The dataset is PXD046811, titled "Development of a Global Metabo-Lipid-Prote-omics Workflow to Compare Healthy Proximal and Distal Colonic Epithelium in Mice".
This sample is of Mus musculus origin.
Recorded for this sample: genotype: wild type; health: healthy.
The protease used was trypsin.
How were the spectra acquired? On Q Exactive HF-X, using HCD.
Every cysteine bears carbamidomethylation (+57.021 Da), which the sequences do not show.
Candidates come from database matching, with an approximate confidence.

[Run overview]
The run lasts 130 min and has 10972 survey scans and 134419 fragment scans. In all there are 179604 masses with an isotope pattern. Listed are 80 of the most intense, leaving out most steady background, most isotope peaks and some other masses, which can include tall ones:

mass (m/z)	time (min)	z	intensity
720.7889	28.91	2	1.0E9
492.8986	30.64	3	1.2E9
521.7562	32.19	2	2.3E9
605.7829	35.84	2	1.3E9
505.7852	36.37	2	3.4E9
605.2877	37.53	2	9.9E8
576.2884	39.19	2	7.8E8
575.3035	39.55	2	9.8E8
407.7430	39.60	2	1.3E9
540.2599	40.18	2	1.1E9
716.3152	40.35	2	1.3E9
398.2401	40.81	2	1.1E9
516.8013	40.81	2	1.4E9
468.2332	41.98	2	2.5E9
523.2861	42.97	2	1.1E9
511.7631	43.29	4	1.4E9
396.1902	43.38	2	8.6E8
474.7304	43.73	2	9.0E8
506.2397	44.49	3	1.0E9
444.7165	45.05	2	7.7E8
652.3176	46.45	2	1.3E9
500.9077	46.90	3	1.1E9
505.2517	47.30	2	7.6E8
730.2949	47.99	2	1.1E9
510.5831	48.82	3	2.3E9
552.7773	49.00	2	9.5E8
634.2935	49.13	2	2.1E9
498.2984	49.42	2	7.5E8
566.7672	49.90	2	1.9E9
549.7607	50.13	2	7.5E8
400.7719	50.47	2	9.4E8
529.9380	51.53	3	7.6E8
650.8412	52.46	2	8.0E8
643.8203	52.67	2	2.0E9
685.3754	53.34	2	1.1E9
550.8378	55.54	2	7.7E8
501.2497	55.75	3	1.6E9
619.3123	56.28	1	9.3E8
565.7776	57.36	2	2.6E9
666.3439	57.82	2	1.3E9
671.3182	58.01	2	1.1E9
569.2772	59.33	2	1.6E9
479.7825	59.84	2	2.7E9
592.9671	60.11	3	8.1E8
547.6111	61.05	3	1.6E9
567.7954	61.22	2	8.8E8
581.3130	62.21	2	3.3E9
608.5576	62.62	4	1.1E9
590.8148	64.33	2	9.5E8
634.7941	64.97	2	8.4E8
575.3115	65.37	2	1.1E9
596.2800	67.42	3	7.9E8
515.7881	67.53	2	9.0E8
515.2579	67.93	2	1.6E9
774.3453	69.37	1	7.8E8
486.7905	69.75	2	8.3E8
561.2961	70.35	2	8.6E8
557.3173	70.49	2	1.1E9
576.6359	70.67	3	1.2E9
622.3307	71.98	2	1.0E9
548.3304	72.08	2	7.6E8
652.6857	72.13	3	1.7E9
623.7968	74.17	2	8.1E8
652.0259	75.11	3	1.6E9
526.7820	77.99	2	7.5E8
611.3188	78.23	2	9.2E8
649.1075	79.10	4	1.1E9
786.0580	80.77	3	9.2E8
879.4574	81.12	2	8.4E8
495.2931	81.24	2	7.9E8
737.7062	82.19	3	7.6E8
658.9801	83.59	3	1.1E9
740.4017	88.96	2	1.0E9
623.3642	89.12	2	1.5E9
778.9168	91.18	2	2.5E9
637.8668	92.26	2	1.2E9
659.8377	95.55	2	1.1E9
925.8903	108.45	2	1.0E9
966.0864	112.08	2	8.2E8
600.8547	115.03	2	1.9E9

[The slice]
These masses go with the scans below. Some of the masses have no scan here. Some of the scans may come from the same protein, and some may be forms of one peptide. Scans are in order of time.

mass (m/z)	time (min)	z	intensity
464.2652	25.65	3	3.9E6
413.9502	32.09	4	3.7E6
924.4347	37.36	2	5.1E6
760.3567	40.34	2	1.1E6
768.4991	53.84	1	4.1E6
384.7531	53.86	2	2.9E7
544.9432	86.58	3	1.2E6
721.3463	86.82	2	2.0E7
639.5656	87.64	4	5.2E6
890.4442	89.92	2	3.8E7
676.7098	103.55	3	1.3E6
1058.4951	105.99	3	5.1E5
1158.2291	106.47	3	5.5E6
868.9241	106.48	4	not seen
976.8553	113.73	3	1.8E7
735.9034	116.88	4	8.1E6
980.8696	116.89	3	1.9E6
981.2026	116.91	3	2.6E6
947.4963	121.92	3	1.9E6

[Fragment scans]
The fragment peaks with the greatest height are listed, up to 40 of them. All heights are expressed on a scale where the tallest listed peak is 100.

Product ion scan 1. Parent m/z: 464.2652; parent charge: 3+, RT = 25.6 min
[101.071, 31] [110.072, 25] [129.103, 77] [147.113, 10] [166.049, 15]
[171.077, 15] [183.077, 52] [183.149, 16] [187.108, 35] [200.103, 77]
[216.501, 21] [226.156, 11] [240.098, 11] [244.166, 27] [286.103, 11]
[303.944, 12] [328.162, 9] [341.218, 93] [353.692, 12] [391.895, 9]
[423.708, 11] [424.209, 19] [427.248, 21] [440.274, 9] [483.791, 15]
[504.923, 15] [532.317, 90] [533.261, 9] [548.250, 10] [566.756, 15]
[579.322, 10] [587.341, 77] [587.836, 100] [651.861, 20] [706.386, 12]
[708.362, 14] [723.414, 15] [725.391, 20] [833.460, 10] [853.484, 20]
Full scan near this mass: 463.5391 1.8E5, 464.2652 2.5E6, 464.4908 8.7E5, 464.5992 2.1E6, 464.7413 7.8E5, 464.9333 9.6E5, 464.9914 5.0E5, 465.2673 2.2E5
Top hit: AQQPLKQQQPPK
Reliability: 99%
Ions assigned: {"y10-NH3(2+)": 587.836, "y3": 341.218, "y9(2+)": 532.317, "b2": 200.103, "y1-H2O": 129.103, "b2-NH3": 183.077, "immonium Q": 101.071, "y2": 244.166, "y7(2+)": 427.248, "y7": 853.484, "y6": 725.391, "y11-NH3(2+)": 651.861, "y8(2+)": 483.791, "int. PLKQQQ": 723.414, "y6-NH3": 708.362, "y2-H2O": 226.156, "y1": 147.113, "b3": 328.162}

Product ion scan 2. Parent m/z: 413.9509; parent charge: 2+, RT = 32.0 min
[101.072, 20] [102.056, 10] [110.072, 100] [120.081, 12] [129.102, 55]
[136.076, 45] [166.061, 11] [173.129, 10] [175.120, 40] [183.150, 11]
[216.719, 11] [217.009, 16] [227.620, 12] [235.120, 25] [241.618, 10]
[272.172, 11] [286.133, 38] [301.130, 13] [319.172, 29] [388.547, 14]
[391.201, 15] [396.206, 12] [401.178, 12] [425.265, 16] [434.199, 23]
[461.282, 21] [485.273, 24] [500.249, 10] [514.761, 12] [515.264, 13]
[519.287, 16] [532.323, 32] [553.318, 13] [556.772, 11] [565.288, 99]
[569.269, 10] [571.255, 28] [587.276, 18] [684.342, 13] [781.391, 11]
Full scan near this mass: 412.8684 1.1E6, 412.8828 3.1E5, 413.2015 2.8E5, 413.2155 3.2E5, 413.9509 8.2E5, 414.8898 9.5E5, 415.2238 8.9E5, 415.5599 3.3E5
Top hit: no confident match
Several fragments fit a peptide of similar m/z: TPHYGSQTPLHDGSR [z=4] - y1 175.120, y3 319.172, y4 434.199, y5 571.255, y6 684.342, y7 781.391

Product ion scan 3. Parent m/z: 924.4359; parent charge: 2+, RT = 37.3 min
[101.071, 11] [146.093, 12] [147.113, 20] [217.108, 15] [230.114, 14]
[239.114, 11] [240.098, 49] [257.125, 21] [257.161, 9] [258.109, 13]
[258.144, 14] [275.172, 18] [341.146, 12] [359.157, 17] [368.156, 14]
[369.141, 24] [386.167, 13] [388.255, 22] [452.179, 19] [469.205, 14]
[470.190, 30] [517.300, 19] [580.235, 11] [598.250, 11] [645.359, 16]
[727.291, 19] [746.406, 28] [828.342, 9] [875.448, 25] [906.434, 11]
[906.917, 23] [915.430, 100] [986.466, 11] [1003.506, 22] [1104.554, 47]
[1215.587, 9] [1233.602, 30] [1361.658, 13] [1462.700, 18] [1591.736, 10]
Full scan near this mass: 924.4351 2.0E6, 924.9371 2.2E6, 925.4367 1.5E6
Top hit: QQETQETQETQELQK
Reliability: 99%
Ions assigned: {"precursor-H2O(2+)": 915.430, "b2-NH3": 240.098, "y9": 1104.554, "y10": 1233.602, "b4-NH3": 470.190, "y6": 746.406, "y7": 875.448, "b3-NH3": 369.141, "y3": 388.255, "y8": 1003.506, "b2": 257.125, "y1": 147.113, "b6-NH3": 727.291, "y4": 517.300, "y12": 1462.700, "y2": 275.172, "int. QET": 359.157, "y5": 645.359, "int. TQ": 230.114, "b4-H2O": 469.205, "b3-H2O": 368.156, "y2-NH3": 258.144, "int. QE": 258.109, "b3": 386.167, "y11": 1361.658, "int. QET-H2O": 341.146, "b2-H2O": 239.114, "b5-NH3": 598.250, "a1": 101.071, "y13": 1591.736, "y2-H2O": 257.161, "b7-NH3": 828.342, "y10-H2O": 1215.587}

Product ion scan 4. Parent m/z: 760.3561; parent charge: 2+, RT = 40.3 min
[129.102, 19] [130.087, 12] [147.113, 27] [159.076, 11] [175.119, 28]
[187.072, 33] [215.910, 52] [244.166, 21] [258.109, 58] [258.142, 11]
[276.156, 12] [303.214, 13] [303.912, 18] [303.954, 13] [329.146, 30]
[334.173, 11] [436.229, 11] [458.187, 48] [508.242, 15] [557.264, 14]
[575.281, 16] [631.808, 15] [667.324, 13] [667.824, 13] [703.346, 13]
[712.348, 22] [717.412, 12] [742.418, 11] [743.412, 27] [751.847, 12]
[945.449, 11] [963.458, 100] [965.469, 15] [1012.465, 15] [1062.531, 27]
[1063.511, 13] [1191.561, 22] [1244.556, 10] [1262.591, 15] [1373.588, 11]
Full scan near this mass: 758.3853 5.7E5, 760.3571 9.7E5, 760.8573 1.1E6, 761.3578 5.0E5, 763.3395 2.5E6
Top hit: DAAAEVPSRDTMEK
Reliability: 99%
Ions assigned: {"y8": 963.458, "b3": 258.109, "b5": 458.187, "b2": 187.072, "b4": 329.146, "y1": 147.113, "y9": 1062.531, "y10": 1191.561, "y1-H2O": 129.102, "y4": 508.242, "y11(2+)": 631.808, "b10": 1012.465, "y11": 1262.591, "b6": 557.264, "y12(2+)+i": 667.824, "y12(2+)": 667.324, "precursor-NH3(2+)": 751.847, "y2": 276.156, "y1-NH3": 130.087, "y2-H2O": 258.142, "a2": 159.076, "b13": 1373.588, "y8-H2O": 945.449, "b12": 1244.556}

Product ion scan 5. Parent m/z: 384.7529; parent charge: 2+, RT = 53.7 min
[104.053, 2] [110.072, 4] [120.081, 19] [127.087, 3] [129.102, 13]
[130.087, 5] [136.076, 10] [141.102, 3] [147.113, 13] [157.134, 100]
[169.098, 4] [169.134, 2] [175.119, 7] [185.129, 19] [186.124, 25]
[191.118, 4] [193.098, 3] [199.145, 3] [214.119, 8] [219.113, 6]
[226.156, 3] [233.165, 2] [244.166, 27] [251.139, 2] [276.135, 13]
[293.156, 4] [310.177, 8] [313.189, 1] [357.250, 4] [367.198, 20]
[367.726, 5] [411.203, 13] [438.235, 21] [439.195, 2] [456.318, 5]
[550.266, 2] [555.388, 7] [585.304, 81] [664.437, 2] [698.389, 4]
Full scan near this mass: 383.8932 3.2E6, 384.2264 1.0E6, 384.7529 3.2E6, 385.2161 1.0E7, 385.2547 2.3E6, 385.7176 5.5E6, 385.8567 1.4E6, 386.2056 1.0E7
Top hit: NVVVIPK
Reliability: 99%
Ions assigned: {"y2": 244.166, "a2": 186.124, "y1-H2O": 129.102, "y1": 147.113, "b2": 214.119, "y5": 555.388, "y1-NH3": 130.087, "y4": 456.318, "y3": 357.250, "y2-H2O": 226.156, "b3": 313.189}

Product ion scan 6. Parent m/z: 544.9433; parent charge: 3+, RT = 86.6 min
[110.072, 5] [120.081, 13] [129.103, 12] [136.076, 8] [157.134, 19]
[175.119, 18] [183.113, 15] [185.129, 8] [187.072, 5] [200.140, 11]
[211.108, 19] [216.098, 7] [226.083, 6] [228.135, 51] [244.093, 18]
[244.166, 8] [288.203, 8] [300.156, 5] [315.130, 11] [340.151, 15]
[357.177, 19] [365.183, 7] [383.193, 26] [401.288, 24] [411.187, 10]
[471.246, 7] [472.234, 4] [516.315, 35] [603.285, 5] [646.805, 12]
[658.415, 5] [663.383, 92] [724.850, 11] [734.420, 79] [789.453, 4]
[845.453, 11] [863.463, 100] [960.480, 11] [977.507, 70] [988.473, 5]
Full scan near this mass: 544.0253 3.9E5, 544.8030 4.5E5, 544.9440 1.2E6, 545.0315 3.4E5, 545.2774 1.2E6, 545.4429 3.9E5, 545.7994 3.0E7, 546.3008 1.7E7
Top hit: ALGVSN[+0.9840]FNHFQIER
Reliability: 55%
Alternatives: ALGVSNFN[+0.9840]HFQIER (confidence 20%); something unlisted (confidence 25%)
Localization is not certain.
Ions assigned (top candidate): {"a2": 157.134, "y1": 175.119, "immonium F": 120.081, "y10(2+)": 646.805, "y12(2+)": 724.850, "b2": 185.129, "immonium H": 110.072, "y9(2+)": 603.285}

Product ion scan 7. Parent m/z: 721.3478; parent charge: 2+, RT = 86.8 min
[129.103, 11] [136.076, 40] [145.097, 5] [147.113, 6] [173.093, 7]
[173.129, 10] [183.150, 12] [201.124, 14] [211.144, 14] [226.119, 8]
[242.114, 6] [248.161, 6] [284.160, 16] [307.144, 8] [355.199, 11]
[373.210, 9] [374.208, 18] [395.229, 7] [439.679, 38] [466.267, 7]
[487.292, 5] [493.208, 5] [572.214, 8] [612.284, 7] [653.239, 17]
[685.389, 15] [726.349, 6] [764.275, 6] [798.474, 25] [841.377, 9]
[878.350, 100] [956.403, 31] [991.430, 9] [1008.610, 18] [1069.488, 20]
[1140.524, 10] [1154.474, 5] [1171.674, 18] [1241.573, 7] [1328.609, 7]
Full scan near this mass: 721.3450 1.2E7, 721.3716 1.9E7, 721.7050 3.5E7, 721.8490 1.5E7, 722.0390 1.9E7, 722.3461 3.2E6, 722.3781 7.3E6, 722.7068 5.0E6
Top hit: ISTAIDDMEAFTK
Reliability: 99%
Ions assigned: {"y8": 956.403, "y9": 1069.488, "b3-H2O": 284.160, "b2": 201.124, "y1-H2O": 129.103, "b4-H2O": 355.199, "a2": 173.129, "y10": 1140.524, "b4": 373.210, "y7": 841.377, "y4": 466.267, "y11": 1241.573, "y12": 1328.609, "y3": 395.229, "y11-H2O(2+)": 612.284, "y6": 726.349, "y2": 248.161, "y1": 147.113}
Probably co-isolated: LKAGDTVIPLYIPQCGECK [z=3] - y2 307.144, y4 493.208, y5 653.239, b7 685.389, b8 798.474, y7 878.350, y8 991.430, b10 1008.610, b11 1171.674

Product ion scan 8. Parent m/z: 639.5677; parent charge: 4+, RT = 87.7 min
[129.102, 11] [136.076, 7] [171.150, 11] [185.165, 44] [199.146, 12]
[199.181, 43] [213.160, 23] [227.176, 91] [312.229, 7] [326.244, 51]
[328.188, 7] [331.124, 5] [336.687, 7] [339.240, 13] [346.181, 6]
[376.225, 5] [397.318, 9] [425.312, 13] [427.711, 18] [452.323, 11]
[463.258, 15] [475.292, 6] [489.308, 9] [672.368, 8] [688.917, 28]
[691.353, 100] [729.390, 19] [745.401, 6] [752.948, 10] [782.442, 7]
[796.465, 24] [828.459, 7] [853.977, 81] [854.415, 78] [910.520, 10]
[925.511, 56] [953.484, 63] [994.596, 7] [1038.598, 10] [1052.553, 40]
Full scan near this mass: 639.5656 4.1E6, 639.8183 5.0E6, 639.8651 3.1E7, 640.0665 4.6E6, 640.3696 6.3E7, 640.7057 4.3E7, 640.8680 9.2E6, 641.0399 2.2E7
Top hit: WKHEQGSIEMFEHLVNSNELK
Reliability: 50%
Alternatives: something unlisted (confidence 50%)
Ions assigned: {"y1-H2O": 129.102}
Probably co-isolated: VLDSGAPIKIPVGPETLGR [z=3] - b2 213.160, b3 328.188, y6 672.368, y7 729.390, y8 828.459, y9 925.511, b10 994.596, y10 1038.598

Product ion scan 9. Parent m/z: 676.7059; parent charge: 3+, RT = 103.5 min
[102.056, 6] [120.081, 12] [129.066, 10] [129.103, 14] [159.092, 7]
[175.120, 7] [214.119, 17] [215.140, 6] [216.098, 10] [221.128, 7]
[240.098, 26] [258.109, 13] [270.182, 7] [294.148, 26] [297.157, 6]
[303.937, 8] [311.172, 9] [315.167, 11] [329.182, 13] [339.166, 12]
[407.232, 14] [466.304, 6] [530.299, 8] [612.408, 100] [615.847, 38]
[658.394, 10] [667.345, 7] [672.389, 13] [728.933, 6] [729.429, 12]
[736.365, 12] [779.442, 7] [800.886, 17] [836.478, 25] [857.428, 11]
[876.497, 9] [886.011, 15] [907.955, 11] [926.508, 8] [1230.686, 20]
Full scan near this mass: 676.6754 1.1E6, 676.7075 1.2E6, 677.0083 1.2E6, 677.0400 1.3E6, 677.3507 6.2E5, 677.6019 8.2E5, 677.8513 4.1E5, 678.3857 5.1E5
Top hit: EQVSQLLPEKFAEQLIR
Reliability: 90%
Ions assigned: {"y10(2+)": 615.847, "b2-H2O": 240.098, "y14(2+)": 836.478, "y10": 1230.686, "y15(2+)": 886.011, "a3": 329.182, "y11(2+)": 672.389, "b2": 258.109, "y6": 729.429, "b3-H2O": 339.166, "immonium F": 120.081, "int. QVS": 315.167, "y5": 658.394, "int. SQ": 216.098, "y7": 876.497, "y1": 175.120, "b6-H2O": 667.345, "y12(2+)": 728.933, "a1": 102.056, "int. QVS-H2O": 297.157}

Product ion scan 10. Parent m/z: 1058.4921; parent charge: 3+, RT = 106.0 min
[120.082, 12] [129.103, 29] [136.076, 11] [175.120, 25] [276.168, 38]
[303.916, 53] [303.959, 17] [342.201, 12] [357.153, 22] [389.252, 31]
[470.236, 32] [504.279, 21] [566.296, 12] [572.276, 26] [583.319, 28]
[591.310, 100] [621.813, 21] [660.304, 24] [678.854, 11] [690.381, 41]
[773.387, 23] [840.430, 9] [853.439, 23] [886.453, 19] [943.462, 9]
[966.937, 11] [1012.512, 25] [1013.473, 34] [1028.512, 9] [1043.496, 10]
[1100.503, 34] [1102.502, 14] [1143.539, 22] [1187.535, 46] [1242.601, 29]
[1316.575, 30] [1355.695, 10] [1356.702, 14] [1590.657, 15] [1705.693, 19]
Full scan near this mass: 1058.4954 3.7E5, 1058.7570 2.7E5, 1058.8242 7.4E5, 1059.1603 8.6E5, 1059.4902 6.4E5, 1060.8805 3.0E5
Top hit: NNQLIKDGEMVLLDGGCESSCYVSDITR
Reliability: 99%
Ions assigned: {"y5": 591.310, "y10": 1187.535, "y6": 690.381, "y2": 276.168, "y9": 1100.503, "y8": 1013.473, "b4": 470.236, "y3": 389.252, "y11": 1316.575, "b11": 1242.601, "b5": 583.319, "b10(2+)": 572.276, "b9": 1012.512, "y1": 175.120, "y7": 853.439, "b3": 357.153, "b10": 1143.539, "b11(2+)": 621.813, "y4": 504.279, "y15": 1705.693, "y14": 1590.657, "b12+i": 1356.702, "b5-NH3": 566.296, "int. LLD": 342.201, "immonium Y": 136.076, "b12": 1355.695, "b16-H2O(2+)": 840.430}

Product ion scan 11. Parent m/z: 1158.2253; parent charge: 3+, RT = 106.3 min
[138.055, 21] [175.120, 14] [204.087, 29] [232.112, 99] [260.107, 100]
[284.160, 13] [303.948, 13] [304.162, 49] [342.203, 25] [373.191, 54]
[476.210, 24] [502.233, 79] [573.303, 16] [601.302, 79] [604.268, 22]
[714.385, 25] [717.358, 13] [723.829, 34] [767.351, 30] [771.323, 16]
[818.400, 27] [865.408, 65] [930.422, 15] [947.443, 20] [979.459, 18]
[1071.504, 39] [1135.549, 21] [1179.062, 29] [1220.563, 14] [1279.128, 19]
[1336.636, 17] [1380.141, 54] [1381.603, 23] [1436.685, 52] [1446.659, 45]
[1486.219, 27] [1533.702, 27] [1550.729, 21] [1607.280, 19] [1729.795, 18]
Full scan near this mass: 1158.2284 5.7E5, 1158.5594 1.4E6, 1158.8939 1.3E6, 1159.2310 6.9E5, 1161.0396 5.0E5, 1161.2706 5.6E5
Top hit: CVLEVISDSLSKPSPMPVSPECLETLQGDER
Reliability: 99%
Ions assigned: {"b2": 260.107, "a2": 232.112, "b4": 502.233, "b5": 601.302, "y15(2+)": 865.408, "y25(2+)": 1380.141, "b3": 373.191, "y26(2+)": 1436.685, "y2": 304.162, "y12": 1446.659, "y19(2+)": 1071.504, "y12(2+)": 723.829, "y13(2+)": 767.351, "y21(2+)": 1179.062, "y13": 1533.702, "y7": 818.400, "y27(2+)": 1486.219, "b6": 714.385, "int. VLE": 342.203, "y4": 476.210, "y5": 604.268, "y28(2+)": 1550.729, "y20(2+)": 1135.549, "y8": 947.443, "y23(2+)": 1279.128, "y29(2+)": 1607.280, "y17(2+)": 979.459, "y15": 1729.795, "y24(2+)": 1336.636, "a5": 573.303, "y8-NH3": 930.422, "y1": 175.120, "y10": 1220.563, "int. PVS": 284.160, "y6": 717.358}

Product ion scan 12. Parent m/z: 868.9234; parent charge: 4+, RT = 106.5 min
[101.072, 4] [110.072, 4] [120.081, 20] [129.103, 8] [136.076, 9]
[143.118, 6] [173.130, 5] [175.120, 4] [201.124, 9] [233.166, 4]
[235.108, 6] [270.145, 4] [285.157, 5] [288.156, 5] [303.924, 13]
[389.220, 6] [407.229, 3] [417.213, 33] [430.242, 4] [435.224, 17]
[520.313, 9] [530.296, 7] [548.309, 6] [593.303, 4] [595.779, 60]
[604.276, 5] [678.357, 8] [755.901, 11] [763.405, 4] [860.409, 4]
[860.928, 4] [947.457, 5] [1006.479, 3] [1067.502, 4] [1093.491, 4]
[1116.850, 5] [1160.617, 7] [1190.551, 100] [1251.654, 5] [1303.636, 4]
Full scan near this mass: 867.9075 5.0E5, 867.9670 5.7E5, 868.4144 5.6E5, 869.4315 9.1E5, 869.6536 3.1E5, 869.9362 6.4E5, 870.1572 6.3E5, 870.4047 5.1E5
The same neutral mass as scan 11, at another charge and at about the same time. Shared peaks include that scan's y1, y5 and y8.
Top hit: CVLEVISDSLSKPSPMPVSPECLETLQGDER
Reliability: 60%
Alternatives: something unlisted (confidence 40%)
Ions assigned: {"y5": 604.276, "y8": 947.457, "immonium Q": 101.072, "y1": 175.120}
Probably co-isolated: SISFIPPDGEFELMR [z=2] - b2 201.124, b3 288.156, b4 435.224, b5 548.309, y9 1093.491, y10 1190.551, y11 1303.636

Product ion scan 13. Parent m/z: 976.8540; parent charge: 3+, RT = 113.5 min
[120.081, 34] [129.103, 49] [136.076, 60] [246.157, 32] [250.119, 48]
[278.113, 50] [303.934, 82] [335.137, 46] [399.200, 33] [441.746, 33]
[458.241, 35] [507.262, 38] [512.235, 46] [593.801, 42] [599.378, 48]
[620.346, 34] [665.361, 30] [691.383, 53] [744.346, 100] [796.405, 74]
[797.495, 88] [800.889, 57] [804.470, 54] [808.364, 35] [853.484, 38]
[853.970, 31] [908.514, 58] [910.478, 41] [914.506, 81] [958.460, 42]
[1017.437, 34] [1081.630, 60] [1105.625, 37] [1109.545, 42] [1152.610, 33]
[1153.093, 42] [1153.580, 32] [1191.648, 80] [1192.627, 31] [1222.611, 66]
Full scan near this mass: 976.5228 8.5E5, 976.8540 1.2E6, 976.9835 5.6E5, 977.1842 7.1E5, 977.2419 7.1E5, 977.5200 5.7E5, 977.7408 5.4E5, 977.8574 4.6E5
Top hit: NYGLVPEEDITFIKEQIMGPPITPVK
Reliability: 60%
Alternatives: IHISDVMPTDLPGLEDLGVQPTPLELK with an M+1 precursor (confidence 15%); something unlisted (confidence 25%)
More than one sequence is compatible with the scan.
Ions assigned (top candidate): {"y21(2+)": 1191.648, "immonium Y": 136.076, "b2": 278.113, "y1-H2O": 129.103, "a2": 250.119, "b3": 335.137, "immonium F": 120.081, "b9": 1017.437}

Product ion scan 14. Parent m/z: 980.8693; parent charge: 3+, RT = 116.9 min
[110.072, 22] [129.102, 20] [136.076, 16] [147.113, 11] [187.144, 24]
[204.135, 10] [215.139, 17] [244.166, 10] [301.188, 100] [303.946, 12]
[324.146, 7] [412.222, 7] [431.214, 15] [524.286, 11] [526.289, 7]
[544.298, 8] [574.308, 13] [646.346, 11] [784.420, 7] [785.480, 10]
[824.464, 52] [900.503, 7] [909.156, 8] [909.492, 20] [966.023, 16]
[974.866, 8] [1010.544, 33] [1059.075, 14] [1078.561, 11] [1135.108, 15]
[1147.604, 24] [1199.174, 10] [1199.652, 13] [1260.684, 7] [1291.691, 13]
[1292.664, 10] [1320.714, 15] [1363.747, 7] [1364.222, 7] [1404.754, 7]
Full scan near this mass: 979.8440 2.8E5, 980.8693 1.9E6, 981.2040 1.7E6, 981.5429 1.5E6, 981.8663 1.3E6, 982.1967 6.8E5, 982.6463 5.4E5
Top hit: TLTDLKLDYLDLYLIHWPQGLQPGK
Reliability: 99%
Ions assigned: {"y3": 301.188, "y8": 824.464, "y9": 1010.544, "y10": 1147.604, "a2": 187.144, "immonium H": 110.072, "y23(3+)": 909.492, "y1-H2O": 129.102, "b2": 215.139, "immonium Y": 136.076, "b16(2+)": 966.023, "b4": 431.214, "b22(2+)": 1320.714, "y19(2+)": 1135.108, "b17(2+)": 1059.075, "y10(2+)": 574.308, "b11": 1291.691, "y18(2+)": 1078.561, "b11(2+)": 646.346, "int. PQGLQ": 524.286, "y1": 147.113, "b7": 785.480, "y2": 204.135, "precursor-H2O(3+)": 974.866, "b5": 544.298, "y4-NH3": 412.222, "y23(2+)": 1363.747, "b13(2+)": 784.420, "b8": 900.503, "y11": 1260.684, "b12": 1404.754, "b5-H2O": 526.289, "int. HW": 324.146}

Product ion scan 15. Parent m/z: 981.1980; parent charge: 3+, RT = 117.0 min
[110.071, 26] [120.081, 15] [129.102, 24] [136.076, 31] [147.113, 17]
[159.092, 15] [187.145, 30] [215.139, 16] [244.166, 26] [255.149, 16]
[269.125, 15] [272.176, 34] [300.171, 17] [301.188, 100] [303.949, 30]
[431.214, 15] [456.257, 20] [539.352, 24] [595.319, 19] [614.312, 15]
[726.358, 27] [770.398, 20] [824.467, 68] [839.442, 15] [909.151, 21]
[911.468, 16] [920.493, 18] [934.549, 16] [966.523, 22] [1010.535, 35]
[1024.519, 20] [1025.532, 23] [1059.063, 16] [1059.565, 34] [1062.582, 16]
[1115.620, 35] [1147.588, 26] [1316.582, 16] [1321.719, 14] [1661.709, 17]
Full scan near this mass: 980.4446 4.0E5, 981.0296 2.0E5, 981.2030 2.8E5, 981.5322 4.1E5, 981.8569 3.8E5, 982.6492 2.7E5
Top hit: no confident match

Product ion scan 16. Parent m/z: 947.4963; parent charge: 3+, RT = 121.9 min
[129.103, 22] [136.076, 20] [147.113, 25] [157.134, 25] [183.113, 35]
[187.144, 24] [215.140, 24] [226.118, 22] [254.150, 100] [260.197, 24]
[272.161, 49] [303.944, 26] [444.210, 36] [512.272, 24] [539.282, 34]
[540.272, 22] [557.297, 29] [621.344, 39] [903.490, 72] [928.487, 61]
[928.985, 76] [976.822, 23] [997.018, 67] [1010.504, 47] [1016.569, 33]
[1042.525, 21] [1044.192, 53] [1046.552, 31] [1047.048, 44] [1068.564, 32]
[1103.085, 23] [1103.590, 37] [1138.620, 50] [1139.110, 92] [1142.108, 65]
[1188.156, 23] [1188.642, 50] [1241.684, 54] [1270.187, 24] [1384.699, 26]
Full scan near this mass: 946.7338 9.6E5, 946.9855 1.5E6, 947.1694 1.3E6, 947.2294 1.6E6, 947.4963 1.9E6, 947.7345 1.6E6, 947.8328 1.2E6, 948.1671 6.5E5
Top hit: LTDNIFLEVLHSTDPQLSEAQSILR with an M+1 precursor
Reliability: 90%
Ions assigned: {"y8": 903.490, "y20(2+)": 1142.108, "b8-H2O": 928.487, "y11": 1241.684, "y11(2+)": 621.344, "b4": 444.210, "b5-H2O": 539.282, "y9": 1016.569, "y19(2+)": 1068.564, "b5": 557.297, "b2": 215.140, "a2": 187.144, "b5-NH3": 540.272}

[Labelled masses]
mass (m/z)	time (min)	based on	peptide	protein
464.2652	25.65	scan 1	AQQPLKQQQPPK	Chga
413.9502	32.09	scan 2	no label	-
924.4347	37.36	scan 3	QQETQETQETQELQK	Ifi27l2b
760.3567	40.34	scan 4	DAAAEVPSRDTMEK	Chga
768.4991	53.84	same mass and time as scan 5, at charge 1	NVVVIPK	Akr1b8 (or a close relative)
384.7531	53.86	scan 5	NVVVIPK	Akr1b8 (or a close relative)
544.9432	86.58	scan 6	ALGVSN[+0.9840]FNHFQIER (uncertain)	Akr1b8, if the peptide is right
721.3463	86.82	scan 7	ISTAIDDMEAFTK	Samhd1
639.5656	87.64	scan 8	WKHEQGSIEMFEHLVNSNELK (uncertain)	Samhd1, if the peptide is right
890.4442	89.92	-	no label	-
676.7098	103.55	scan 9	EQVSQLLPEKFAEQLIR	Samhd1
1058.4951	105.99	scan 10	NNQLIKDGEMVLLDGGCESSCYVSDITR	Xpnpep3
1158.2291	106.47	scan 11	CVLEVISDSLSKPSPMPVSPECLETLQGDER	Chga
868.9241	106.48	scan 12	CVLEVISDSLSKPSPMPVSPECLETLQGDER (uncertain)	Chga, if the peptide is right
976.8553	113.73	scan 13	NYGLVPEEDITFIKEQIMGPPITPVK (uncertain)	Samhd1, if the peptide is right
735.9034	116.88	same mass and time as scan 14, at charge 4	TLTDLKLDYLDLYLIHWPQGLQPGK	Akr1b8
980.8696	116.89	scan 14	TLTDLKLDYLDLYLIHWPQGLQPGK	Akr1b8
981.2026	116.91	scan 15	no label	-
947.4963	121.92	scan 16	LTDNIFLEVLHSTDPQLSEAQSILR with an M+1 precursor	Samhd1

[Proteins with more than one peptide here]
- Scans 1, 4 and 11: 3 peptides of Chromogranin-A (Chga, P26339). These scans cover residues 35-65, 91-102 and 139-152 of its 463 residues. Scan 12 may belong here too.
- Scans 5 and 14: 2 peptides of Aldose reductase-related protein 2 (Akr1b8, P45377). These scans cover residues 96-120 and 257-263 of its 316 residues. 1 of the peptides could also come from a close relative. Scan 6 may belong here too.
- Scans 7, 9 and 16: 3 peptides of Deoxynucleoside triphosphate triphosphohydrolase SAMHD1 (Samhd1, Q60710). These scans cover residues 452-489 and 577-593 of its 658 residues. Scans 8 and 13 may belong here too.